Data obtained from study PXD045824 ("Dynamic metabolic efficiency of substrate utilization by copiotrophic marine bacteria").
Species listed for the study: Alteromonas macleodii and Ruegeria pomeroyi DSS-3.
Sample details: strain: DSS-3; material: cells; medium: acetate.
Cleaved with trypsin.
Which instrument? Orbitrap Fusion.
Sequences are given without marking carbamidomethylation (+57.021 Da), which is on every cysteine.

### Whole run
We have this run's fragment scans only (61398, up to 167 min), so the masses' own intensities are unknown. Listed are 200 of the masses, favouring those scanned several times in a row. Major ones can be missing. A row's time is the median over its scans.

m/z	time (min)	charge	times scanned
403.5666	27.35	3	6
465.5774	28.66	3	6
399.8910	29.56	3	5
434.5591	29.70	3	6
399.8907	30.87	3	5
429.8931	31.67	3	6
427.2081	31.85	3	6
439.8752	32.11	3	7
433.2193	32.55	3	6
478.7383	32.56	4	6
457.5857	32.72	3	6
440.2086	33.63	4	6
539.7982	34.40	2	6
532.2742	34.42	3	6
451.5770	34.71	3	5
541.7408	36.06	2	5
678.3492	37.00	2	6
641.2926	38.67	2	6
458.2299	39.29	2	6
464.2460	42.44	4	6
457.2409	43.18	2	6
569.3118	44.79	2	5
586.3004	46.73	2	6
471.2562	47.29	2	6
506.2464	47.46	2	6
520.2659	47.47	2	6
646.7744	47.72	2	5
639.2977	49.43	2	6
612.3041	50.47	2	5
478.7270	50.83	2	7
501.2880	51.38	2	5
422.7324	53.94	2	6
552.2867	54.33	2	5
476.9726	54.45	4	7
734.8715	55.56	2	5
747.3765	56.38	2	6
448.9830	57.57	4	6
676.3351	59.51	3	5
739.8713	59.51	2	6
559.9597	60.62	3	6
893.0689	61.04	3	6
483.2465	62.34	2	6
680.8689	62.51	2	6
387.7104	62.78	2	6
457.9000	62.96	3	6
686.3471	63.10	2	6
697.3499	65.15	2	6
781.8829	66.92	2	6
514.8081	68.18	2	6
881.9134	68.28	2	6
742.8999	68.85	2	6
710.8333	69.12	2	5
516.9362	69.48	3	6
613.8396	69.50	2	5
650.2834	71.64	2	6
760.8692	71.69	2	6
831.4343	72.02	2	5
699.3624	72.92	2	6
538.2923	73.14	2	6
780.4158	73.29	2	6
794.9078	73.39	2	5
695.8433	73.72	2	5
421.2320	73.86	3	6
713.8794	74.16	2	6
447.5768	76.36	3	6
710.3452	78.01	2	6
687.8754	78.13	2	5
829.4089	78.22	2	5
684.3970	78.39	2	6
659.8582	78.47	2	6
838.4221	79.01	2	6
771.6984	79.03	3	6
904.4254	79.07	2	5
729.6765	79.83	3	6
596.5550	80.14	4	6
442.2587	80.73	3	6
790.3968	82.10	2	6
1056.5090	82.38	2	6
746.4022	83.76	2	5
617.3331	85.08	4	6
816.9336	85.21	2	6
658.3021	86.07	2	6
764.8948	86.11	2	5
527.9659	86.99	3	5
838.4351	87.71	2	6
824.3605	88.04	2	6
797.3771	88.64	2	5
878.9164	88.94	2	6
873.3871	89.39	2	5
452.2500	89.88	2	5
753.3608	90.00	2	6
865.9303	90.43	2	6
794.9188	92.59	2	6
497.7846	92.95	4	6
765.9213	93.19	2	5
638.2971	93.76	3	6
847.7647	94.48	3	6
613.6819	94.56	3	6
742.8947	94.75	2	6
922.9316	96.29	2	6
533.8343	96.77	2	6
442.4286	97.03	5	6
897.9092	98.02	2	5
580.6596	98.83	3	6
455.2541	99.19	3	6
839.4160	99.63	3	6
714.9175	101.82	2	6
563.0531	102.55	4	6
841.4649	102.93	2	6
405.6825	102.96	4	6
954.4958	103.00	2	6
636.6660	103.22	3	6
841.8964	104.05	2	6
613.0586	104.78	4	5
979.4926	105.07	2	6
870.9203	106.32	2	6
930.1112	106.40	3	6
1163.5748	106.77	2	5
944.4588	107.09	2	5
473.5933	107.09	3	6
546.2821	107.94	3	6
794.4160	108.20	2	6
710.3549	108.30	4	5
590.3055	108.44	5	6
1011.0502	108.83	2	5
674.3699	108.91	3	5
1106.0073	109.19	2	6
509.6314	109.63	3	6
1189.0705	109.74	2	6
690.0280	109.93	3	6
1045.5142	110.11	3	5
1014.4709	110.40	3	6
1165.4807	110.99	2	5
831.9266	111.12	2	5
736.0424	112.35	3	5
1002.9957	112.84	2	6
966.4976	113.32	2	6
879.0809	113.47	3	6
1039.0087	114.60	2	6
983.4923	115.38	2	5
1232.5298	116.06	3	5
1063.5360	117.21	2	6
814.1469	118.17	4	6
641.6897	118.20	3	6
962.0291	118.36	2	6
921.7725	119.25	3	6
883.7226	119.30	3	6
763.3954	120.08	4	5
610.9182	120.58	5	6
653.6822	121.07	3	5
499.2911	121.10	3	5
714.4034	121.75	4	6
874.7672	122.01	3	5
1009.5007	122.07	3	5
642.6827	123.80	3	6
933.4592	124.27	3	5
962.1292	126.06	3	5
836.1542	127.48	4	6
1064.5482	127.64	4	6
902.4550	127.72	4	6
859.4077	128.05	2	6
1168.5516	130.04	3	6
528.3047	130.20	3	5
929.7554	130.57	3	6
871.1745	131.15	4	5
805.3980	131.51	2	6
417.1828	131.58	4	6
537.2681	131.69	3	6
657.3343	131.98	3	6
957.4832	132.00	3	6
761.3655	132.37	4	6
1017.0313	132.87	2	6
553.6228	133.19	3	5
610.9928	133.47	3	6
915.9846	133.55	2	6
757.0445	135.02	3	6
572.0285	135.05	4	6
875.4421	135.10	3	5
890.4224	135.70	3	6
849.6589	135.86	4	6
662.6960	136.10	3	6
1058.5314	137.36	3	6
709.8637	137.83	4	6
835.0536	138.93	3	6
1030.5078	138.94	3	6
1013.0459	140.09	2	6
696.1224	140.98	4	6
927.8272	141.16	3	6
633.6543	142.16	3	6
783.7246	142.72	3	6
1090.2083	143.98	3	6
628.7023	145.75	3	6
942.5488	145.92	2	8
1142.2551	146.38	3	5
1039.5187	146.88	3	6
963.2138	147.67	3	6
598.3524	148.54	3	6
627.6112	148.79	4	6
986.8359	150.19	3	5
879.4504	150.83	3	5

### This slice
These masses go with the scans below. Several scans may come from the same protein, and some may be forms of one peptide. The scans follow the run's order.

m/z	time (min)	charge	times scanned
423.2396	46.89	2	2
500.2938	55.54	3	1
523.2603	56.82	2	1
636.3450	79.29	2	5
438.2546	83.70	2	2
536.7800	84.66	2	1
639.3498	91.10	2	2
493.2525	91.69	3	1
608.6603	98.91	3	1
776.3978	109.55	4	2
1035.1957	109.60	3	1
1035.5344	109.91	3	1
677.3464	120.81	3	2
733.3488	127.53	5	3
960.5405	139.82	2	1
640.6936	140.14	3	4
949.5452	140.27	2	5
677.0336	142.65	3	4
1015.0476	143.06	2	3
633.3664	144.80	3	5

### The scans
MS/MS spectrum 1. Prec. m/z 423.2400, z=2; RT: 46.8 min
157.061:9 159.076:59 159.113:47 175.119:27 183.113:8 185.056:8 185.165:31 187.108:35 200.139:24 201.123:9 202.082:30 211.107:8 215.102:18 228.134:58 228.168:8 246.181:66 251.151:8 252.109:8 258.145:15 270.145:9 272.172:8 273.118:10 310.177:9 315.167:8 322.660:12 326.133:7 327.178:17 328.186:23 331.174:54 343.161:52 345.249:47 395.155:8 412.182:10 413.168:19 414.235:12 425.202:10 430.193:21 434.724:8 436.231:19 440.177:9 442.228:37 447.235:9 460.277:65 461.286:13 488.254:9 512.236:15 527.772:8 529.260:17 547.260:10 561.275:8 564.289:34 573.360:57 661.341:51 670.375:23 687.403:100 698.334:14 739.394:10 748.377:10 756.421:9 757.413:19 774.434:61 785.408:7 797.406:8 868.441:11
Labelled peaks: 159.076 b2; 246.181 y2; 273.118 b3; 315.167 internal-SNL; 328.186 internal-LDV; 343.161 internal-NLD; 345.249 y3; 414.235 prec-H2O^2+; 430.193 internal-SNLD; 442.228 internal-NLDV; 460.277 y4; 573.360 y5; 670.375 y6-NH3; 687.403 y6; 756.421 y7-H2O; 757.413 y7-NH3; 774.434 y7
Call: ASNLDVVK (confident)
Source protein: Acetylornithine aminotransferase (argD, Q5LUU0)
Probably co-isolated: VSPQNFR [z=2] - 175.119 y1; 187.108 b2; 436.231 y3; 564.289 y4; 661.341 y5; 748.377 y6

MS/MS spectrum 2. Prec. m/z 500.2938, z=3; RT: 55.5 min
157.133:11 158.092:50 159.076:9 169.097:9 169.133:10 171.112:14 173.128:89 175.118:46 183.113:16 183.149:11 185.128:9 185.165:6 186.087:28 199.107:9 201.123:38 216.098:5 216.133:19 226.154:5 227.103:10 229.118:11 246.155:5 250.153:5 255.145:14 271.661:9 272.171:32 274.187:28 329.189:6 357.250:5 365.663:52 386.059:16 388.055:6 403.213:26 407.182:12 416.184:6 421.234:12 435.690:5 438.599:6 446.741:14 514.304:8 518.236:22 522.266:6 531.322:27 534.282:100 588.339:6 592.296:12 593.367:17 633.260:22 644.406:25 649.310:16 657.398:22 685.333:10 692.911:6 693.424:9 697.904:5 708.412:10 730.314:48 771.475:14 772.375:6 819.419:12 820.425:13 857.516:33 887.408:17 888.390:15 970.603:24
Labelled peaks: 158.092 a2; 175.118 y1; 186.087 b2; 216.098 internal-GAS; 274.187 y2; 438.599 y12^3+; 531.322 y4; 593.367 y10^2+; 644.406 y5; 657.398 y12^2+; 692.911 y13^2+; 857.516 y7; 970.603 y8
Call: NAGASKINVIKEVR (confident)
Source protein: Large ribosomal subunit protein bL12 (rplL, Q5LMQ4)

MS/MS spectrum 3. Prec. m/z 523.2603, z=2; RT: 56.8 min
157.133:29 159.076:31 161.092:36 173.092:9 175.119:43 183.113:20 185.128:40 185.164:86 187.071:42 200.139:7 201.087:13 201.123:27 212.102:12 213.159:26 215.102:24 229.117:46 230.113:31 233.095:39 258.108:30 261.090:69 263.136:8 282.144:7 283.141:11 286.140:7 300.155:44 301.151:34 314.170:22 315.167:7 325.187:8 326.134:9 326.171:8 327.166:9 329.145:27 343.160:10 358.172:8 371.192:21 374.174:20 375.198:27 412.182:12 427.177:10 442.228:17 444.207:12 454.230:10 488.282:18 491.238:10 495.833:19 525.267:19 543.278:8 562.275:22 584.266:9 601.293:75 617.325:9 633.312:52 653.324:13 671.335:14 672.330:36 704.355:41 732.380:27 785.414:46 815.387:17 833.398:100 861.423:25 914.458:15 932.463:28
Labelled peaks: 161.092 y2; 201.123 a2; 229.117 b2; 258.108 y3-H2O; 282.144 b3-H2O; 300.155 b3; 371.192 b4; 442.228 b5; 525.267 b6-H2O; 543.278 b6; 653.324 b7-H2O; 671.335 b7
Call: LDAAATQVDAA (confident)
Source protein: Acetylornithine aminotransferase (argD, Q5LUU0)
Probably co-isolated: MELAPEAER [z=2] - 175.119 y1; 261.090 b2; 374.174 b3; 375.198 y3; 601.293 y5; 672.330 y6; 785.414 y7; 914.458 y8

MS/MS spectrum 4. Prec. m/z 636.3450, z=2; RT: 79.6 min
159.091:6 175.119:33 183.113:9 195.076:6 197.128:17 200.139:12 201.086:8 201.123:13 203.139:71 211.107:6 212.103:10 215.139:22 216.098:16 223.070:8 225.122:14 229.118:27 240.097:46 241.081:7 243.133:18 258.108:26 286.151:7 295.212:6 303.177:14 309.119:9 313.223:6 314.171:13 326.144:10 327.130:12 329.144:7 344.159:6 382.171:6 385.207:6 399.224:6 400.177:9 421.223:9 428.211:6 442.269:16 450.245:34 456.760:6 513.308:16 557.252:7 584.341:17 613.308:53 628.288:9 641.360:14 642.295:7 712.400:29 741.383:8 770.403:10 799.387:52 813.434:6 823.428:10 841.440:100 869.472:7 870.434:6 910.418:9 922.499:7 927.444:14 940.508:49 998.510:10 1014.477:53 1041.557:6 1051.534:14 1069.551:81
Labelled peaks: 183.113 b2-NH3; 200.139 b2; 201.086 internal-EA; 201.123 internal-EV-CO; 203.139 y2; 211.107 internal-EV-H2O; 215.139 internal-LE-CO; 225.122 internal-LE-H2O; 229.118 internal-EV; 243.133 internal-LE; 295.212 b3-H2O; 313.223 b3; 314.171 y3-H2O; 329.144 internal-EAAG; 385.207 internal-LEAA; 421.223 b9^2+; 442.269 b4; 513.308 b5; 584.341 b6; 641.360 b7; 712.400 b8; 741.383 y8-H2O; 823.428 b9-H2O; 841.440 b9; 922.499 b10-H2O; 940.508 b10; 1041.557 a11; 1051.534 b11-H2O; 1069.551 b11
Call: AKLEAAGAEVELA (confident)
Source protein: Large ribosomal subunit protein bL12 (rplL, Q5LMQ4)
Probably co-isolated: EQSQWYFQR [z=2] - 175.119 y1; 258.108 b2; 303.177 y2; 450.245 y3; 613.308 y4; 799.387 y5; 927.444 y6; 1014.477 y7

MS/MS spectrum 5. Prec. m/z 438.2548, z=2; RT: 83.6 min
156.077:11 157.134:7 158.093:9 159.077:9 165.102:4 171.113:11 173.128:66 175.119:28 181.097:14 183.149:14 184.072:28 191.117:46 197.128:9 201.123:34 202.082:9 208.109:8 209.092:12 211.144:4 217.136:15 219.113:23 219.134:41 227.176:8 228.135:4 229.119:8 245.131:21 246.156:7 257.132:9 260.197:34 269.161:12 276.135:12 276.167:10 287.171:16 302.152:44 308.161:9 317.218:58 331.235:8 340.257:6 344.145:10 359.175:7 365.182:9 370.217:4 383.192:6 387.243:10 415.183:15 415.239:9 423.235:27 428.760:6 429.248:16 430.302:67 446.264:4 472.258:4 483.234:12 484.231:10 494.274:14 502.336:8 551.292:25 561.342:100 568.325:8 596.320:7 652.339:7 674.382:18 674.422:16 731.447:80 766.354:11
Labelled peaks: 184.072 b3-H2O; 202.082 b3; 260.197 y2; 302.152 internal-GLM; 317.218 y3; 415.239 internal-GLML; 429.248 prec-H2O^2+; 430.302 y4; 561.342 y5; 674.422 y6; 731.447 y7
Call: GSGLMLGLK (confident)
Source protein: Acetylornithine aminotransferase (argD, Q5LUU0)

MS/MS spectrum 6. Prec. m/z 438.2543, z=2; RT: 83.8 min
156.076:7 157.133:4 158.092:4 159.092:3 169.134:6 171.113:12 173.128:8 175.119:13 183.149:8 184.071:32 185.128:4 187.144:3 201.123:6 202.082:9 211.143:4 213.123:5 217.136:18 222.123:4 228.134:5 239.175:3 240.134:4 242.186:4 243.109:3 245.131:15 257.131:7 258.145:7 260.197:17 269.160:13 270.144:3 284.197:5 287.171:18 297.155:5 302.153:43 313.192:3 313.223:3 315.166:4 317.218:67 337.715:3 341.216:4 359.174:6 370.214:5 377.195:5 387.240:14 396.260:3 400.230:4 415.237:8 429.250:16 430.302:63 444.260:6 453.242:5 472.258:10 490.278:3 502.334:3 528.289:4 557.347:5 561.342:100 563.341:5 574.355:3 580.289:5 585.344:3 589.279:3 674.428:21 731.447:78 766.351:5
Same precursor as scan 5 and at about the same time. Recurring here: that scan's b3, y2, y3, y4, y5, y6 and y7.
Labelled peaks: 171.113 internal-GL; 184.071 b3-H2O; 202.082 b3; 217.136 internal-LM-CO; 240.134 internal-SGL-H2O; 242.186 y2-H2O; 245.131 internal-LM; 258.145 internal-SGL; 260.197 y2; 284.197 internal-LGL; 287.171 a4; 297.155 b4-H2O; 302.153 internal-GLM; 315.166 b4; 317.218 y3; 337.715 y6^2+; 415.237 internal-GLML; 429.250 prec-H2O^2+; 430.302 y4; 561.342 y5; 674.428 y6; 731.447 y7
Call: GSGLMLGLK (confident)
Source protein: Acetylornithine aminotransferase (argD, Q5LUU0)

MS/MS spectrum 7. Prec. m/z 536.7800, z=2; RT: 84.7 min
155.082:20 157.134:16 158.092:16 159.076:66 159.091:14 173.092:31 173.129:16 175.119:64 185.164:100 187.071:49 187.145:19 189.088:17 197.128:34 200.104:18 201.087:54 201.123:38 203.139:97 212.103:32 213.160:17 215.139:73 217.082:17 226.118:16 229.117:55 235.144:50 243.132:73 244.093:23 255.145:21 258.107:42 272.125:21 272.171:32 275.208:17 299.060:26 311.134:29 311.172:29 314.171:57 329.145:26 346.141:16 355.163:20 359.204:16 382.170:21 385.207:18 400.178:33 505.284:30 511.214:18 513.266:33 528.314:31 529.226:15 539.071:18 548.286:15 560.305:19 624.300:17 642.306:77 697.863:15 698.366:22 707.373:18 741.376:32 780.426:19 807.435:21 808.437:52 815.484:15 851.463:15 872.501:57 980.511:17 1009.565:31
Against scan 4, this peptide measures about 199.13 Da lighter. Recurring here: scan 4's y2. Moved by the same mass: that scan's b4 to 243.132 (b2 here), b5 to 314.171 (b3 here), b6 to 385.207 (b4 here), b8 to 513.266 (b6 here), b9 to 642.306 (b7 here).
Labelled peaks: 200.104 internal-AAG; 203.139 y2; 215.139 a2; 243.132 b2; 272.125 internal-EAA; 314.171 b3; 329.145 internal-EAAG; 385.207 b4; 513.266 b6; 624.300 b7-H2O; 642.306 b7; 741.376 b8
Call: LEAAGAEVELA (confident)
Source protein: Large ribosomal subunit protein bL12 (rplL, Q5LMQ4)
Probably co-isolated: DAAEAATEAGFSVDKK [z=3] - 187.071 b2; 258.107 b3; 275.208 y2; 529.226 b6; 780.426 y7; 851.463 y8

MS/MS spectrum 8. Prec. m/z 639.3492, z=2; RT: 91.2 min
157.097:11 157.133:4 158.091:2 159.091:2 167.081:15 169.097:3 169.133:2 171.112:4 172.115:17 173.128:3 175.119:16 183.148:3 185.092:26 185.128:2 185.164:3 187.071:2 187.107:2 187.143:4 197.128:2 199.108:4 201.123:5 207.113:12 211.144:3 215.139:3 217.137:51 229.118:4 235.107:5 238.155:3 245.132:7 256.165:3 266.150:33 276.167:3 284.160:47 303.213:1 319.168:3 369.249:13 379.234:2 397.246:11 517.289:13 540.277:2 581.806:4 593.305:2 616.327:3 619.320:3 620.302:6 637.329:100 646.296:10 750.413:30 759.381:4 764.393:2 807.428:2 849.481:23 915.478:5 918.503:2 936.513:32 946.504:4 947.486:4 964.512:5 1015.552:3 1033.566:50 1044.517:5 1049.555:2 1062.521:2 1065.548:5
Labelled peaks: 157.097 internal-PS-CO; 158.091 y1-NH3; 167.081 internal-PS-H2O; 169.097 internal-SV-H2O; 171.112 internal-PT-CO; 175.119 y1; 183.148 internal-IP-CO; 185.092 internal-PS; 187.107 internal-SV; 199.108 internal-PT; 211.144 internal-IP; 217.137 a2; 245.132 b2; 266.150 internal-PSV-H2O; 276.167 y2; 284.160 internal-PSV; 319.168 y5^2+; 397.246 internal-IPSV; 517.289 y9^2+; 540.277 y4; 619.320 y5-H2O; 620.302 y5-NH3; 637.329 y5; 750.413 y6; 849.481 y7; 918.503 y8-H2O; 936.513 y8; 1015.552 y9-H2O; 1033.566 y9
Call: MIPSVLPTYTR (confident)
Source protein: Acetylornithine aminotransferase (argD, Q5LUU0)

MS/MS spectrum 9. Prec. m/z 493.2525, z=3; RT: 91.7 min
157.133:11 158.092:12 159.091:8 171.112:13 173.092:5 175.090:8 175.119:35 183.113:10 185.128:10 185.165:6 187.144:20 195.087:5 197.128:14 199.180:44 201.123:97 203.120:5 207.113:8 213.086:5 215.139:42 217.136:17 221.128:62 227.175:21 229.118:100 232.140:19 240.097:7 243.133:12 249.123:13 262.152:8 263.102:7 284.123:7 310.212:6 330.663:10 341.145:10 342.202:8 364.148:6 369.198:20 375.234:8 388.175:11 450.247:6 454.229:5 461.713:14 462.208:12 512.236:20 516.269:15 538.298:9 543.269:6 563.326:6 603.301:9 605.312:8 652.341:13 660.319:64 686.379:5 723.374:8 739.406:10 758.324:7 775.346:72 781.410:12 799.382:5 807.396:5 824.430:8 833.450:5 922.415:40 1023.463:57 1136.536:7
Labelled peaks: 158.092 y1-NH3; 175.119 y1; 187.144 internal-IT-CO; 195.087 internal-HG; 197.128 internal-IT-H2O; 199.180 internal-II-CO; 201.123 a2; 215.139 internal-IT; 221.128 internal-TF-CO; 227.175 internal-II; 229.118 b2; 232.140 y2; 243.133 internal-EI; 249.123 internal-TF; 263.102 internal-FD; 330.663 y6^2+; 342.202 b3; 364.148 internal-TFD; 369.198 y3; 388.175 y7^2+; 461.713 y8^2+; 512.236 y9^2+; 516.269 y4; 603.301 y5; 660.319 y6; 758.324 y7-NH3; 775.346 y7; 922.415 y8; 1023.463 y9; 1136.536 y10
Call: VEIITFDGSFHGR (confident)
Source protein: Acetylornithine aminotransferase (argD, Q5LUU0)

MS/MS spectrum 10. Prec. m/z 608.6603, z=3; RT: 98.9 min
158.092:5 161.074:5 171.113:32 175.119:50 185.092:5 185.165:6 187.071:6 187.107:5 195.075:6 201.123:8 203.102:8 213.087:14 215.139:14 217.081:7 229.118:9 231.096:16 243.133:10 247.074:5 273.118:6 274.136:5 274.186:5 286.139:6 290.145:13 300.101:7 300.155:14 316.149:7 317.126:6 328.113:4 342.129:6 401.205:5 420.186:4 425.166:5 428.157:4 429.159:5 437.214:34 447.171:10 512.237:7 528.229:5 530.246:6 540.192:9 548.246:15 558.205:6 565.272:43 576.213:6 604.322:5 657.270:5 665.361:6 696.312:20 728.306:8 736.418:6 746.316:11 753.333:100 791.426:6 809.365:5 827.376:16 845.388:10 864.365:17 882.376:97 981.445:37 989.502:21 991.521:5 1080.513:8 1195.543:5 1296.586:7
Labelled peaks: 158.092 y1-NH3; 175.119 y1; 215.139 a2; 243.133 b2; 274.186 y2; 300.155 b3; 791.426 y14^2+; 989.502 y8
Call: LEGLIATHPNVFEEVR (fairly confident)
Source protein: Acetylornithine aminotransferase (argD, Q5LUU0)
Probably co-isolated: GLETETDVVEGMQFDR [z=3] - 171.113 b2; 290.145 y2; 401.205 b4; 437.214 y3; 530.246 b5; 565.272 y4; 696.312 y5; 746.316 b7; 753.333 y6; 845.388 b8; 882.376 y7; 981.445 y8; 1080.513 y9; 1195.543 y10; 1296.586 y11

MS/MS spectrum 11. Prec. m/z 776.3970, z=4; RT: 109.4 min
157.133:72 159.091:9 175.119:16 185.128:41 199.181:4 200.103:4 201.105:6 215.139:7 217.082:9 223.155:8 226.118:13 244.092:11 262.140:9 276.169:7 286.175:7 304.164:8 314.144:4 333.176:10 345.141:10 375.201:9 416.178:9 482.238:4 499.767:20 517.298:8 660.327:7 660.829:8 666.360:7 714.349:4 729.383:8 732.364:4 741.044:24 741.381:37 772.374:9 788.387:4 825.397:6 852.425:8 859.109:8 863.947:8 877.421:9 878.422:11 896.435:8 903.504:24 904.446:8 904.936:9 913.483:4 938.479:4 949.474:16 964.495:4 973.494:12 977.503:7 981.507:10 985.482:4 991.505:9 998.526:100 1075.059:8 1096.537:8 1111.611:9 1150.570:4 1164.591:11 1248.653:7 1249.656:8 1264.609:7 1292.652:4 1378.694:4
Labelled peaks: 157.133 a2; 159.091 imm(W); 185.128 b2; 200.103 internal-QA; 215.139 internal-LT; 217.082 internal-TD; 226.118 internal-PQ; 244.092 internal-DQ; 262.140 y2; 286.175 b3; 314.144 internal-AQN; 333.176 y3; 345.141 internal-TDQ; 416.178 internal-TDQA; 482.238 internal-PQQQ; 499.767 y9^2+; 517.298 y5; 666.360 internal-PQQQAL; 973.494 y25^3+; 981.507 y17^2+; 998.526 y9; 1111.611 y10
Call: ALTDQAQNLWHVSNLYHIPQQQALADK (fairly confident)
Source protein: Acetylornithine aminotransferase (argD, Q5LUU0)

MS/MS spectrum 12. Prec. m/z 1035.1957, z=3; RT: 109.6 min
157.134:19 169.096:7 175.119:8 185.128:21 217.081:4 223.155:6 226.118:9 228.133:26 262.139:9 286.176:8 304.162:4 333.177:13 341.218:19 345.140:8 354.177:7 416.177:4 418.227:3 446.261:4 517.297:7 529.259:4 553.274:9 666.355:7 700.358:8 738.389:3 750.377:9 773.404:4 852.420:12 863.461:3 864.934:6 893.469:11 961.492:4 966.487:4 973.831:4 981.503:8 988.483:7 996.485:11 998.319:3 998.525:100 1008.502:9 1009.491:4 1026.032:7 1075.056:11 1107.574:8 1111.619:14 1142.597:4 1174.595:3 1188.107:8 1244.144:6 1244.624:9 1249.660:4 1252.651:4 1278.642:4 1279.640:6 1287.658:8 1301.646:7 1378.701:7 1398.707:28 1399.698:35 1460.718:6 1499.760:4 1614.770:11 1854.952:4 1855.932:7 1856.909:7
Labelled peaks: 157.134 a2; 185.128 b2; 262.139 y2; 286.176 b3; 333.177 y3; 345.140 internal-TDQ; 354.177 internal-PQQ; 416.177 internal-TDQA; 446.261 y4; 517.297 y5; 529.259 b5; 553.274 internal-PQQQA; 666.355 internal-PQQQAL; 773.404 y7; 863.461 y15^2+; 981.503 y17^2+; 996.485 b17^2+; 998.525 y9; 1111.619 y10; 1188.107 y20^2+; 1278.642 b11; 1279.640 b11 13C; 1287.658 y22^2+
Call: ALTDQAQNLWHVSNLYHIPQQQALADK picked at isotope +1 (confident)
Source protein: Acetylornithine aminotransferase (argD, Q5LUU0)

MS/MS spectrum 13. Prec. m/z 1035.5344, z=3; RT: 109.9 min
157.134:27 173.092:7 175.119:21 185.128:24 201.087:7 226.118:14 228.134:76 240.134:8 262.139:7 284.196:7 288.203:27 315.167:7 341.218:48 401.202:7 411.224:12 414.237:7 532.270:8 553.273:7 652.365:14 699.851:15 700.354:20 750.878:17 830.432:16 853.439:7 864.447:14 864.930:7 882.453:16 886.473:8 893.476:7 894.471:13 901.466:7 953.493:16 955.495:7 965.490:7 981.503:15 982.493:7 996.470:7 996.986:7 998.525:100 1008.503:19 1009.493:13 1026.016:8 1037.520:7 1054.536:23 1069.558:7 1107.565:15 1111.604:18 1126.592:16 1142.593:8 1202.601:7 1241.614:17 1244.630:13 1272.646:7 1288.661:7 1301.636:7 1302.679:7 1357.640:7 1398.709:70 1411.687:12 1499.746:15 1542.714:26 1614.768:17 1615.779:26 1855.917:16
Labelled peaks: 157.134 a2; 185.128 b2; 262.139 y2; 315.167 y3-H2O; 401.202 b4; 414.237 internal-VSNL; 553.273 internal-PQQQA; 901.466 y8; 955.495 b9; 981.503 y17^2+; 998.525 y9; 1111.604 y10
Call: ALTDQAQNLWHVSNLYHIPQQQALADK picked at isotope +2 (leaning); alternatively ALTDQAQNLWHVSN(+0.98)LYHIPQQQALADK picked at isotope +1 (doubtful)
Either deamidation, or the instrument picked a heavier isotope.
Source protein: Acetylornithine aminotransferase (argD, Q5LUU0)

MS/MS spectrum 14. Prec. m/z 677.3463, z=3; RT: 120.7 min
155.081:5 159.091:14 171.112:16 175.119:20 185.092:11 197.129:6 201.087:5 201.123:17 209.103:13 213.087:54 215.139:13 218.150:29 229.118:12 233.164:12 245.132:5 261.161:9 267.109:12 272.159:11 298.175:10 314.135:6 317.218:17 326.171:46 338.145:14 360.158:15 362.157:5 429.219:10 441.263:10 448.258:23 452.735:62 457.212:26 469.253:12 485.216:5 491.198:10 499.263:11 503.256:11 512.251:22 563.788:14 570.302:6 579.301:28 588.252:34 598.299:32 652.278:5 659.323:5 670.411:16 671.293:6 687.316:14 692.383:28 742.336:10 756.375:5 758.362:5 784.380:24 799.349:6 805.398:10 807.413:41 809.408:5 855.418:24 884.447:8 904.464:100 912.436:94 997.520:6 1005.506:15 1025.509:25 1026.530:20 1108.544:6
Labelled peaks: 159.091 imm(W); 171.112 internal-GI; 185.092 internal-PD-CO; 197.129 internal-IT-H2O; 201.123 y2-NH3; 209.103 internal-AH; 213.087 internal-PD; 215.139 internal-IT; 218.150 y2; 229.118 internal-DI; 233.164 a2; 245.132 internal-IM; 261.161 b2; 267.109 internal-HE; 272.159 internal-GIT; 314.135 internal-TPD; 317.218 y3; 326.171 internal-PDI; 338.145 internal-AHE; 360.158 internal-DIM; 362.157 internal-MMV; 441.263 a4; 448.258 y4; 452.735 y8^2+; 457.212 internal-PDIM; 469.253 b4; 485.216 internal-FAHE; 491.198 internal-DIMM; 503.256 y9^2+; 563.788 b10^2+; 570.302 a5; 579.301 y5; 588.252 internal-PDIMM; 598.299 b5; 687.316 internal-PDIMMV; 692.383 y6; 784.380 b6; 807.413 y7; 855.418 b7; 884.447 a8; 904.464 y8; 912.436 b8; 997.520 a9; 1005.506 y9; 1025.509 b9; 1108.544 b10-H2O
Call: LFAHEWAGITPDIMMVAK (confident)
Source protein: Acetylornithine aminotransferase (argD, Q5LUU0)

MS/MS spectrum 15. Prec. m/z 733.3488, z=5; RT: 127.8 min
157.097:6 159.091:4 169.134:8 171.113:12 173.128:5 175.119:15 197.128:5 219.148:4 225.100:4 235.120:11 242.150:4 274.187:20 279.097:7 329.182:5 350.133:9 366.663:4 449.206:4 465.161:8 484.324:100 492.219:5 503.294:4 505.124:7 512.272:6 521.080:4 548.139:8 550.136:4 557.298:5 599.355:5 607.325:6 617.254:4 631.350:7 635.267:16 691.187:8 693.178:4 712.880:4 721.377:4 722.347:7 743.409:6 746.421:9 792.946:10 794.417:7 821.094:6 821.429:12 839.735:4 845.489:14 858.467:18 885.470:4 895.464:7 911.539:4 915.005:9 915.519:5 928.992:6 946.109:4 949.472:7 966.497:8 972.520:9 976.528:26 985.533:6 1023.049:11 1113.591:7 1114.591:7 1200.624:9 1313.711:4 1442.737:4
Labelled peaks: no assignments
Call: no reliable match

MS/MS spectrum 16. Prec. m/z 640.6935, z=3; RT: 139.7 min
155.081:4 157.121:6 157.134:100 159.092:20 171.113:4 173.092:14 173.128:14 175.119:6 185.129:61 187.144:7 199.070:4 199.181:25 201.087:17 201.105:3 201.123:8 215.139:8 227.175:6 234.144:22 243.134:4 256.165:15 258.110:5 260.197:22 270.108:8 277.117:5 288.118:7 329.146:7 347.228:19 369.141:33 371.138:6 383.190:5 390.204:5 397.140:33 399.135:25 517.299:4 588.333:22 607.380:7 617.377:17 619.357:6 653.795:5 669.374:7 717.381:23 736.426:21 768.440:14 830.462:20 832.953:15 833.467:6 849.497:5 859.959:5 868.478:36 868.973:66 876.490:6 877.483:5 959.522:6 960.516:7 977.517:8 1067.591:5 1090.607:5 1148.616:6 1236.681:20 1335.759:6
Labelled peaks: no assignments
Call: no reliable match

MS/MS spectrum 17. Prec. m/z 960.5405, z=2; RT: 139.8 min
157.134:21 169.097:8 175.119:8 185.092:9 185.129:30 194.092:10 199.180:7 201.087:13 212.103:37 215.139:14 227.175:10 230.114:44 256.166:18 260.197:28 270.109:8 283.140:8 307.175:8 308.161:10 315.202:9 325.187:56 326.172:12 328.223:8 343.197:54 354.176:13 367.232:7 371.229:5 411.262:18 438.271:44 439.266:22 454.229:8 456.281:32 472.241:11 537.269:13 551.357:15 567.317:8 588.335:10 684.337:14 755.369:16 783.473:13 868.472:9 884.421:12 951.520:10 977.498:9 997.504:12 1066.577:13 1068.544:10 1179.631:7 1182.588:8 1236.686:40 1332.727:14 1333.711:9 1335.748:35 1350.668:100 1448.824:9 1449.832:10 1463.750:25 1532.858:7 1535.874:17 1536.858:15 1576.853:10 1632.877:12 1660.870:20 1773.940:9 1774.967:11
Labelled peaks: 157.134 a2; 185.129 b2; 256.166 b3; 260.197 y2; 328.223 internal-LTL; 371.229 y3-H2O; 454.229 b5-H2O; 472.241 b5; 567.317 b6-H2O; 588.335 y5; 868.472 y16^2+; 951.520 prec-H2O^2+; 1066.577 y9; 1236.686 y11; 1332.727 b13; 1335.748 y12; 1448.824 y13; 1449.832 y13 13C; 1535.874 y14; 1632.877 a16; 1660.870 b16; 1773.940 b17
Call: ALAESIVGLTLLEAQELK, carrying a sodium ion in place of a proton (+21.982 Da) at an undetermined site (fairly confident)
Source protein: Large ribosomal subunit protein bL12 (rplL, Q5LMQ4)

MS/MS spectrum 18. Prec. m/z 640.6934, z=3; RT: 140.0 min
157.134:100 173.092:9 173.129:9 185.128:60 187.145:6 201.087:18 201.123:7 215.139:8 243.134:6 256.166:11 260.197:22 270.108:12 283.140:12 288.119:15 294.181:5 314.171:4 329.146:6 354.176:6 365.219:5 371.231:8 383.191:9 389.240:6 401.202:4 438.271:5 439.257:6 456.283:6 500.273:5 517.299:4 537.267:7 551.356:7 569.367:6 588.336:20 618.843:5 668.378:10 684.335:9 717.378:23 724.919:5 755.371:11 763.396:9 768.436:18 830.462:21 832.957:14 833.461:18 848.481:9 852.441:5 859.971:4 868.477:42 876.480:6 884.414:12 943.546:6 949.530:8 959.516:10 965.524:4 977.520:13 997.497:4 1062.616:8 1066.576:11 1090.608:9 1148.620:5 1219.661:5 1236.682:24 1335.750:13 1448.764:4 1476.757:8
Same neutral mass and time as scan 17, whose b2, b3, y2, y5, y9, y11, y12 and y16^2+ recur. So it is probably the same peptide, although on its own this scan gives no match.
Labelled peaks: no assignments
Call: no confident match

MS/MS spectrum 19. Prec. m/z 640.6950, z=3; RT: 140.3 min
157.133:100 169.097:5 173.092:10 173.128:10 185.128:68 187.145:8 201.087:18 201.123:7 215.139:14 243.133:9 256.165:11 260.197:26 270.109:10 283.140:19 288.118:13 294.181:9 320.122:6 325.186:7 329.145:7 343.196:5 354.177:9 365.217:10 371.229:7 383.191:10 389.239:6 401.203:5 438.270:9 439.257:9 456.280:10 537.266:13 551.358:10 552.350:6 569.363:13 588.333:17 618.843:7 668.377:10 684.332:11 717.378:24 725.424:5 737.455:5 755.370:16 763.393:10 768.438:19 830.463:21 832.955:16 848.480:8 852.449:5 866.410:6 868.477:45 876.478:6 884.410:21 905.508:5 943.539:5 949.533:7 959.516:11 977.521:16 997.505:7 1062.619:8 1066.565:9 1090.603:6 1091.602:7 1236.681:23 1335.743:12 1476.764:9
Same neutral mass and time as scan 17, whose b2, b3, y2, y5, y9, y11, y12 and y16^2+ are here too. So this is probably the same peptide, though this scan can't settle it alone.
Labelled peaks: no assignments
Call: unidentified

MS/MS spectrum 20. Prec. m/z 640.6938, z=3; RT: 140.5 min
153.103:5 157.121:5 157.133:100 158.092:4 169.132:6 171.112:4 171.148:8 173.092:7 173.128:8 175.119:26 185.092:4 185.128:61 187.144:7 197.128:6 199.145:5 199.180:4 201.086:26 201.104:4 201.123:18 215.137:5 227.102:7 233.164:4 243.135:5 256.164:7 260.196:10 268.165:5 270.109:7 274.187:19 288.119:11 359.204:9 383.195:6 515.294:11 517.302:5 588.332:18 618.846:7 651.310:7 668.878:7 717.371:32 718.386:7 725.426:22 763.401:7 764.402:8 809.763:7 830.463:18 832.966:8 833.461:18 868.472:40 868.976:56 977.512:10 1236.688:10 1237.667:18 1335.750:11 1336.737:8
Labelled peaks: no assignments
Call: unassigned

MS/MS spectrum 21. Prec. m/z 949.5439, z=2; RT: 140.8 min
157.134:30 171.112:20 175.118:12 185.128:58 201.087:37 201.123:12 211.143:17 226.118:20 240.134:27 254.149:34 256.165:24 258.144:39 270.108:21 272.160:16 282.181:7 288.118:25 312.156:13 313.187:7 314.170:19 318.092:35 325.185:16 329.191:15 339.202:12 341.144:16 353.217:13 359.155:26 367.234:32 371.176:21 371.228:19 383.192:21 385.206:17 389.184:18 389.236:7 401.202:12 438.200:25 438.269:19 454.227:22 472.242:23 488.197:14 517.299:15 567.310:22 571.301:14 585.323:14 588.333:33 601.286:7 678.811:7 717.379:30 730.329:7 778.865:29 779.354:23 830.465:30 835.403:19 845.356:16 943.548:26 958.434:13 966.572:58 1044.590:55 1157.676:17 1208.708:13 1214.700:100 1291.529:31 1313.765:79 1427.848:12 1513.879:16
Compared with scan 17, this peptide measures about 21.99 Da lighter. The peaks in common include scan 17's b2, b3, b5 and y5. Shifted by that mass: scan 17's y9 to 1044.590, y11 to 1214.700, y12 to 1313.765, y14 to 1513.879.
Labelled peaks: 157.134 a2; 171.112 internal-GL; 185.128 b2; 201.087 internal-AE; 201.123 internal-SI; 254.149 internal-GLT-H2O; 256.165 b3; 270.108 internal-AES-H2O; 272.160 internal-GLT; 288.118 internal-AES; 314.170 internal-LAE; 371.228 y3-H2O; 385.206 b4; 389.236 y3; 401.202 internal-LAES; 454.227 b5-H2O; 472.242 b5; 517.299 y4; 567.310 b6-H2O; 571.301 y5-NH3; 585.323 b6; 588.333 y5; 717.379 y6; 830.465 y7; 943.548 y8; 1044.590 y9; 1157.676 y10; 1214.700 y11; 1313.765 y12; 1513.879 y14
Call: ALAESIVGLTLLEAQELK (confident)
Source protein: Large ribosomal subunit protein bL12 (rplL, Q5LMQ4)

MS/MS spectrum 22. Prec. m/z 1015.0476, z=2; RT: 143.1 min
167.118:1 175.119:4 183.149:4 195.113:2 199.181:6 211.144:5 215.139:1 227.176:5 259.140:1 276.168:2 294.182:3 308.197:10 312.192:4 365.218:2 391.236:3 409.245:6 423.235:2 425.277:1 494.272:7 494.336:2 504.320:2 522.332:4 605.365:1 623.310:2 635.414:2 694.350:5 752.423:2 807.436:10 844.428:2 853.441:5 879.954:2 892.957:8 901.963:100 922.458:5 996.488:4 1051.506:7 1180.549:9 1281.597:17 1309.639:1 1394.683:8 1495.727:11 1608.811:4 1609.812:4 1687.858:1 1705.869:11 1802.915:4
Labelled peaks: 167.118 internal-PP-CO; 175.119 y1; 183.149 internal-LP-CO; 195.113 internal-PP; 199.181 a2; 211.144 internal-LP; 215.139 internal-LT; 227.176 b2; 259.140 y2-NH3; 276.168 y2; 294.182 internal-PLT-H2O; 308.197 internal-LPP; 312.192 internal-PLT; 409.245 internal-PPLT; 423.235 y3; 425.277 internal-PLTL; 494.272 y4; 522.332 internal-PPLTL; 623.310 y5; 635.414 b6; 694.350 y6; 807.436 y7; 844.428 y15-H2O^2+; 853.441 y15^2+; 892.957 y16-H2O^2+; 901.963 y16^2+; 922.458 y8; 1051.506 y9; 1180.549 y10; 1281.597 y11; 1394.683 y12; 1495.727 y13; 1608.811 y14; 1609.812 y14 13C; 1687.858 y15-H2O; 1705.869 y15; 1802.915 y16
Call: LLPPLTLTEEDIAEAFTR (confident)
Source protein: Acetylornithine aminotransferase (argD, Q5LUU0)

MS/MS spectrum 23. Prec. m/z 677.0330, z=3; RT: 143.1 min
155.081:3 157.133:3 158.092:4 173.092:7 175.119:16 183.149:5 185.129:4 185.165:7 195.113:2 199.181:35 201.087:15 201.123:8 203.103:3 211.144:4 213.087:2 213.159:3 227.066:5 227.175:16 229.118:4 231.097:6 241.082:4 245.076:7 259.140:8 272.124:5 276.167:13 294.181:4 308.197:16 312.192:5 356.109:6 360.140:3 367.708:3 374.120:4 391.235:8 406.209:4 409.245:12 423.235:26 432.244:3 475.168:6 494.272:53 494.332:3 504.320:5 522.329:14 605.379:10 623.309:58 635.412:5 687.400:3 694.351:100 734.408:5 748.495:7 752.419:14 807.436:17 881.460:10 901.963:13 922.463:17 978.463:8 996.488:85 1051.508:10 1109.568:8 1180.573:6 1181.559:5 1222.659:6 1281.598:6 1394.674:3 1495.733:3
Same neutral mass as scan 22, at another charge and at about the same time. Shared peaks include that scan's y6, y7, y8, y9, y11, y12, y13 and y16^2+.
Labelled peaks: 157.133 internal-IA-CO; 158.092 y1-NH3; 173.092 internal-AE-CO; 175.119 y1; 183.149 internal-LP-CO; 185.129 internal-IA; 195.113 internal-PP; 199.181 a2; 201.087 internal-AE; 201.123 internal-DI-CO; 203.103 internal-TE-CO; 211.144 internal-LP; 213.087 internal-TE-H2O; 227.066 internal-ED-H2O; 227.175 b2; 229.118 internal-DI; 231.097 internal-TE; 245.076 internal-ED; 259.140 y2-NH3; 272.124 internal-AEA; 276.167 y2; 294.181 internal-PLT-H2O; 308.197 internal-LPP; 312.192 internal-PLT; 356.109 internal-EED-H2O; 360.140 internal-TEE; 374.120 internal-EED; 406.209 y3-NH3; 409.245 internal-PPLT; 423.235 y3; 475.168 internal-TEED; 494.272 y4; 522.329 internal-PPLTL; 623.309 y5; 635.412 b6; 694.351 y6; 748.495 b7; 807.436 y7; 901.963 y16^2+; 922.463 y8; 1051.508 y9; 1222.659 b11; 1281.598 y11; 1394.674 y12; 1495.733 y13
Call: LLPPLTLTEEDIAEAFTR (confident)
Source protein: Acetylornithine aminotransferase (argD, Q5LUU0)

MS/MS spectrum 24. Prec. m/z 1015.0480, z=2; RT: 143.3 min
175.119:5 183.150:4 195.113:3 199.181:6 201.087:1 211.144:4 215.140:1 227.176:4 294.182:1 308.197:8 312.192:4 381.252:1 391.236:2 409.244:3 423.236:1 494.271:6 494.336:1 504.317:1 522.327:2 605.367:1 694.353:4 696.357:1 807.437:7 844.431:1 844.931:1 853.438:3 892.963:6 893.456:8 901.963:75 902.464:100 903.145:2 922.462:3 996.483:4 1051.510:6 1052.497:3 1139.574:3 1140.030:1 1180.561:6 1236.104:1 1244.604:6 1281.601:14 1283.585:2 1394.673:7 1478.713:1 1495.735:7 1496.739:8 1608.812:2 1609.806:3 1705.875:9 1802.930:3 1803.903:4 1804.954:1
The same precursor as scan 22 and at about the same time. Recurring here: scan 22's y11, y12, y13, y14, y15, y15^2+, y16 and y16^2+.
Labelled peaks: 175.119 y1; 183.150 internal-LP-CO; 195.113 internal-PP; 199.181 a2; 201.087 internal-AE; 211.144 internal-LP; 215.140 internal-LT; 227.176 b2; 294.182 internal-PLT-H2O; 308.197 internal-LPP; 312.192 internal-PLT; 409.244 internal-PPLT; 423.236 y3; 494.271 y4; 522.327 internal-PPLTL; 694.353 y6; 807.437 y7; 844.431 y15-H2O^2+; 844.931 y15-NH3^2+; 853.438 y15^2+; 892.963 y16-H2O^2+; 893.456 y16-NH3^2+; 901.963 y16^2+; 902.464 y16^2+ 13C; 922.462 y8; 1051.510 y9; 1180.561 y10; 1281.601 y11; 1394.673 y12; 1478.713 y13-NH3; 1495.735 y13; 1496.739 y13 13C; 1608.812 y14; 1609.806 y14 13C; 1705.875 y15; 1802.930 y16
Call: LLPPLTLTEEDIAEAFTR (confident)
Source protein: Acetylornithine aminotransferase (argD, Q5LUU0)

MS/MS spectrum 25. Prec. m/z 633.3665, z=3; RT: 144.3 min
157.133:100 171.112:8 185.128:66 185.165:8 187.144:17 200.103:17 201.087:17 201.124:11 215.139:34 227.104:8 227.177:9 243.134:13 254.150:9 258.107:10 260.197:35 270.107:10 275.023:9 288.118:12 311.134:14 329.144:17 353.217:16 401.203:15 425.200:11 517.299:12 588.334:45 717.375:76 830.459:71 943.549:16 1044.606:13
Same neutral mass as scan 21, in a different charge state, but 3 min later. The peaks in common include scan 21's b2, y4, y5, y6, y7, y8 and y9.
Labelled peaks: 157.133 a2; 171.112 internal-GL; 185.128 b2; 187.144 internal-LT-CO; 200.103 internal-AQ; 201.087 internal-AE; 201.124 internal-SI; 215.139 internal-LT; 227.177 internal-LL; 243.134 internal-LE; 258.107 internal-QE; 260.197 y2; 270.107 internal-AES-H2O; 288.118 internal-AES; 311.134 internal-EAQ-H2O; 329.144 internal-EAQ; 401.203 internal-LAES; 517.299 y4; 588.334 y5; 717.375 y6; 830.459 y7; 943.549 y8; 1044.606 y9
Call: ALAESIVGLTLLEAQELK (fairly confident)
Source protein: Large ribosomal subunit protein bL12 (rplL, Q5LMQ4)

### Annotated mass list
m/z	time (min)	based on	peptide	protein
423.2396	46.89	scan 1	ASNLDVVK	argD
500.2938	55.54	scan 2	NAGASKINVIKEVR	rplL
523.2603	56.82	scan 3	LDAAATQVDAA	argD
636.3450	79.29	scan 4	AKLEAAGAEVELA	rplL
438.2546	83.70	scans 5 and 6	GSGLMLGLK	argD
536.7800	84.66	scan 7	LEAAGAEVELA	rplL
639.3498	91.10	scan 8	MIPSVLPTYTR	argD
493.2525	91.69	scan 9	VEIITFDGSFHGR	argD
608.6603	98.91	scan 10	LEGLIATHPNVFEEVR	argD
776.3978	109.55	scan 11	ALTDQAQNLWHVSNLYHIPQQQALADK	argD
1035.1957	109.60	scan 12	ALTDQAQNLWHVSNLYHIPQQQALADK picked at isotope +1	argD
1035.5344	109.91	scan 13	ALTDQAQNLWHVSNLYHIPQQQALADK picked at isotope +2 (uncertain)	argD
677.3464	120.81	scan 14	LFAHEWAGITPDIMMVAK	argD
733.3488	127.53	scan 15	unknown	-
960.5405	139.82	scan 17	ALAESIVGLTLLEAQELK and a sodium ion in place of a proton (+21.982 Da), position not fixed by the fragments	rplL
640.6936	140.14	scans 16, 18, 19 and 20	unknown	-
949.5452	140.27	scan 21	ALAESIVGLTLLEAQELK	rplL
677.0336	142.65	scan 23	LLPPLTLTEEDIAEAFTR	argD
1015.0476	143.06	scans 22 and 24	LLPPLTLTEEDIAEAFTR	argD
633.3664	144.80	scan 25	ALAESIVGLTLLEAQELK	rplL

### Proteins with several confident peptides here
- Scans 1, 3, 5, 6, 8, 9, 10, 11, 12, 13, 14, 22, 23 and 24: 9 peptides of Acetylornithine aminotransferase (argD, Q5LUU0). These scans cover residues 1-11, 54-80, 120-132, 226-243, 310-334, 337-344 and 363-391 of its 391 residues.
- Scans 2, 4, 7, 17, 21 and 25: 4 peptides of Large ribosomal subunit protein bL12 (rplL, Q5LMQ4). These scans cover residues 6-23, 66-79 and 113-125 of its 125 residues.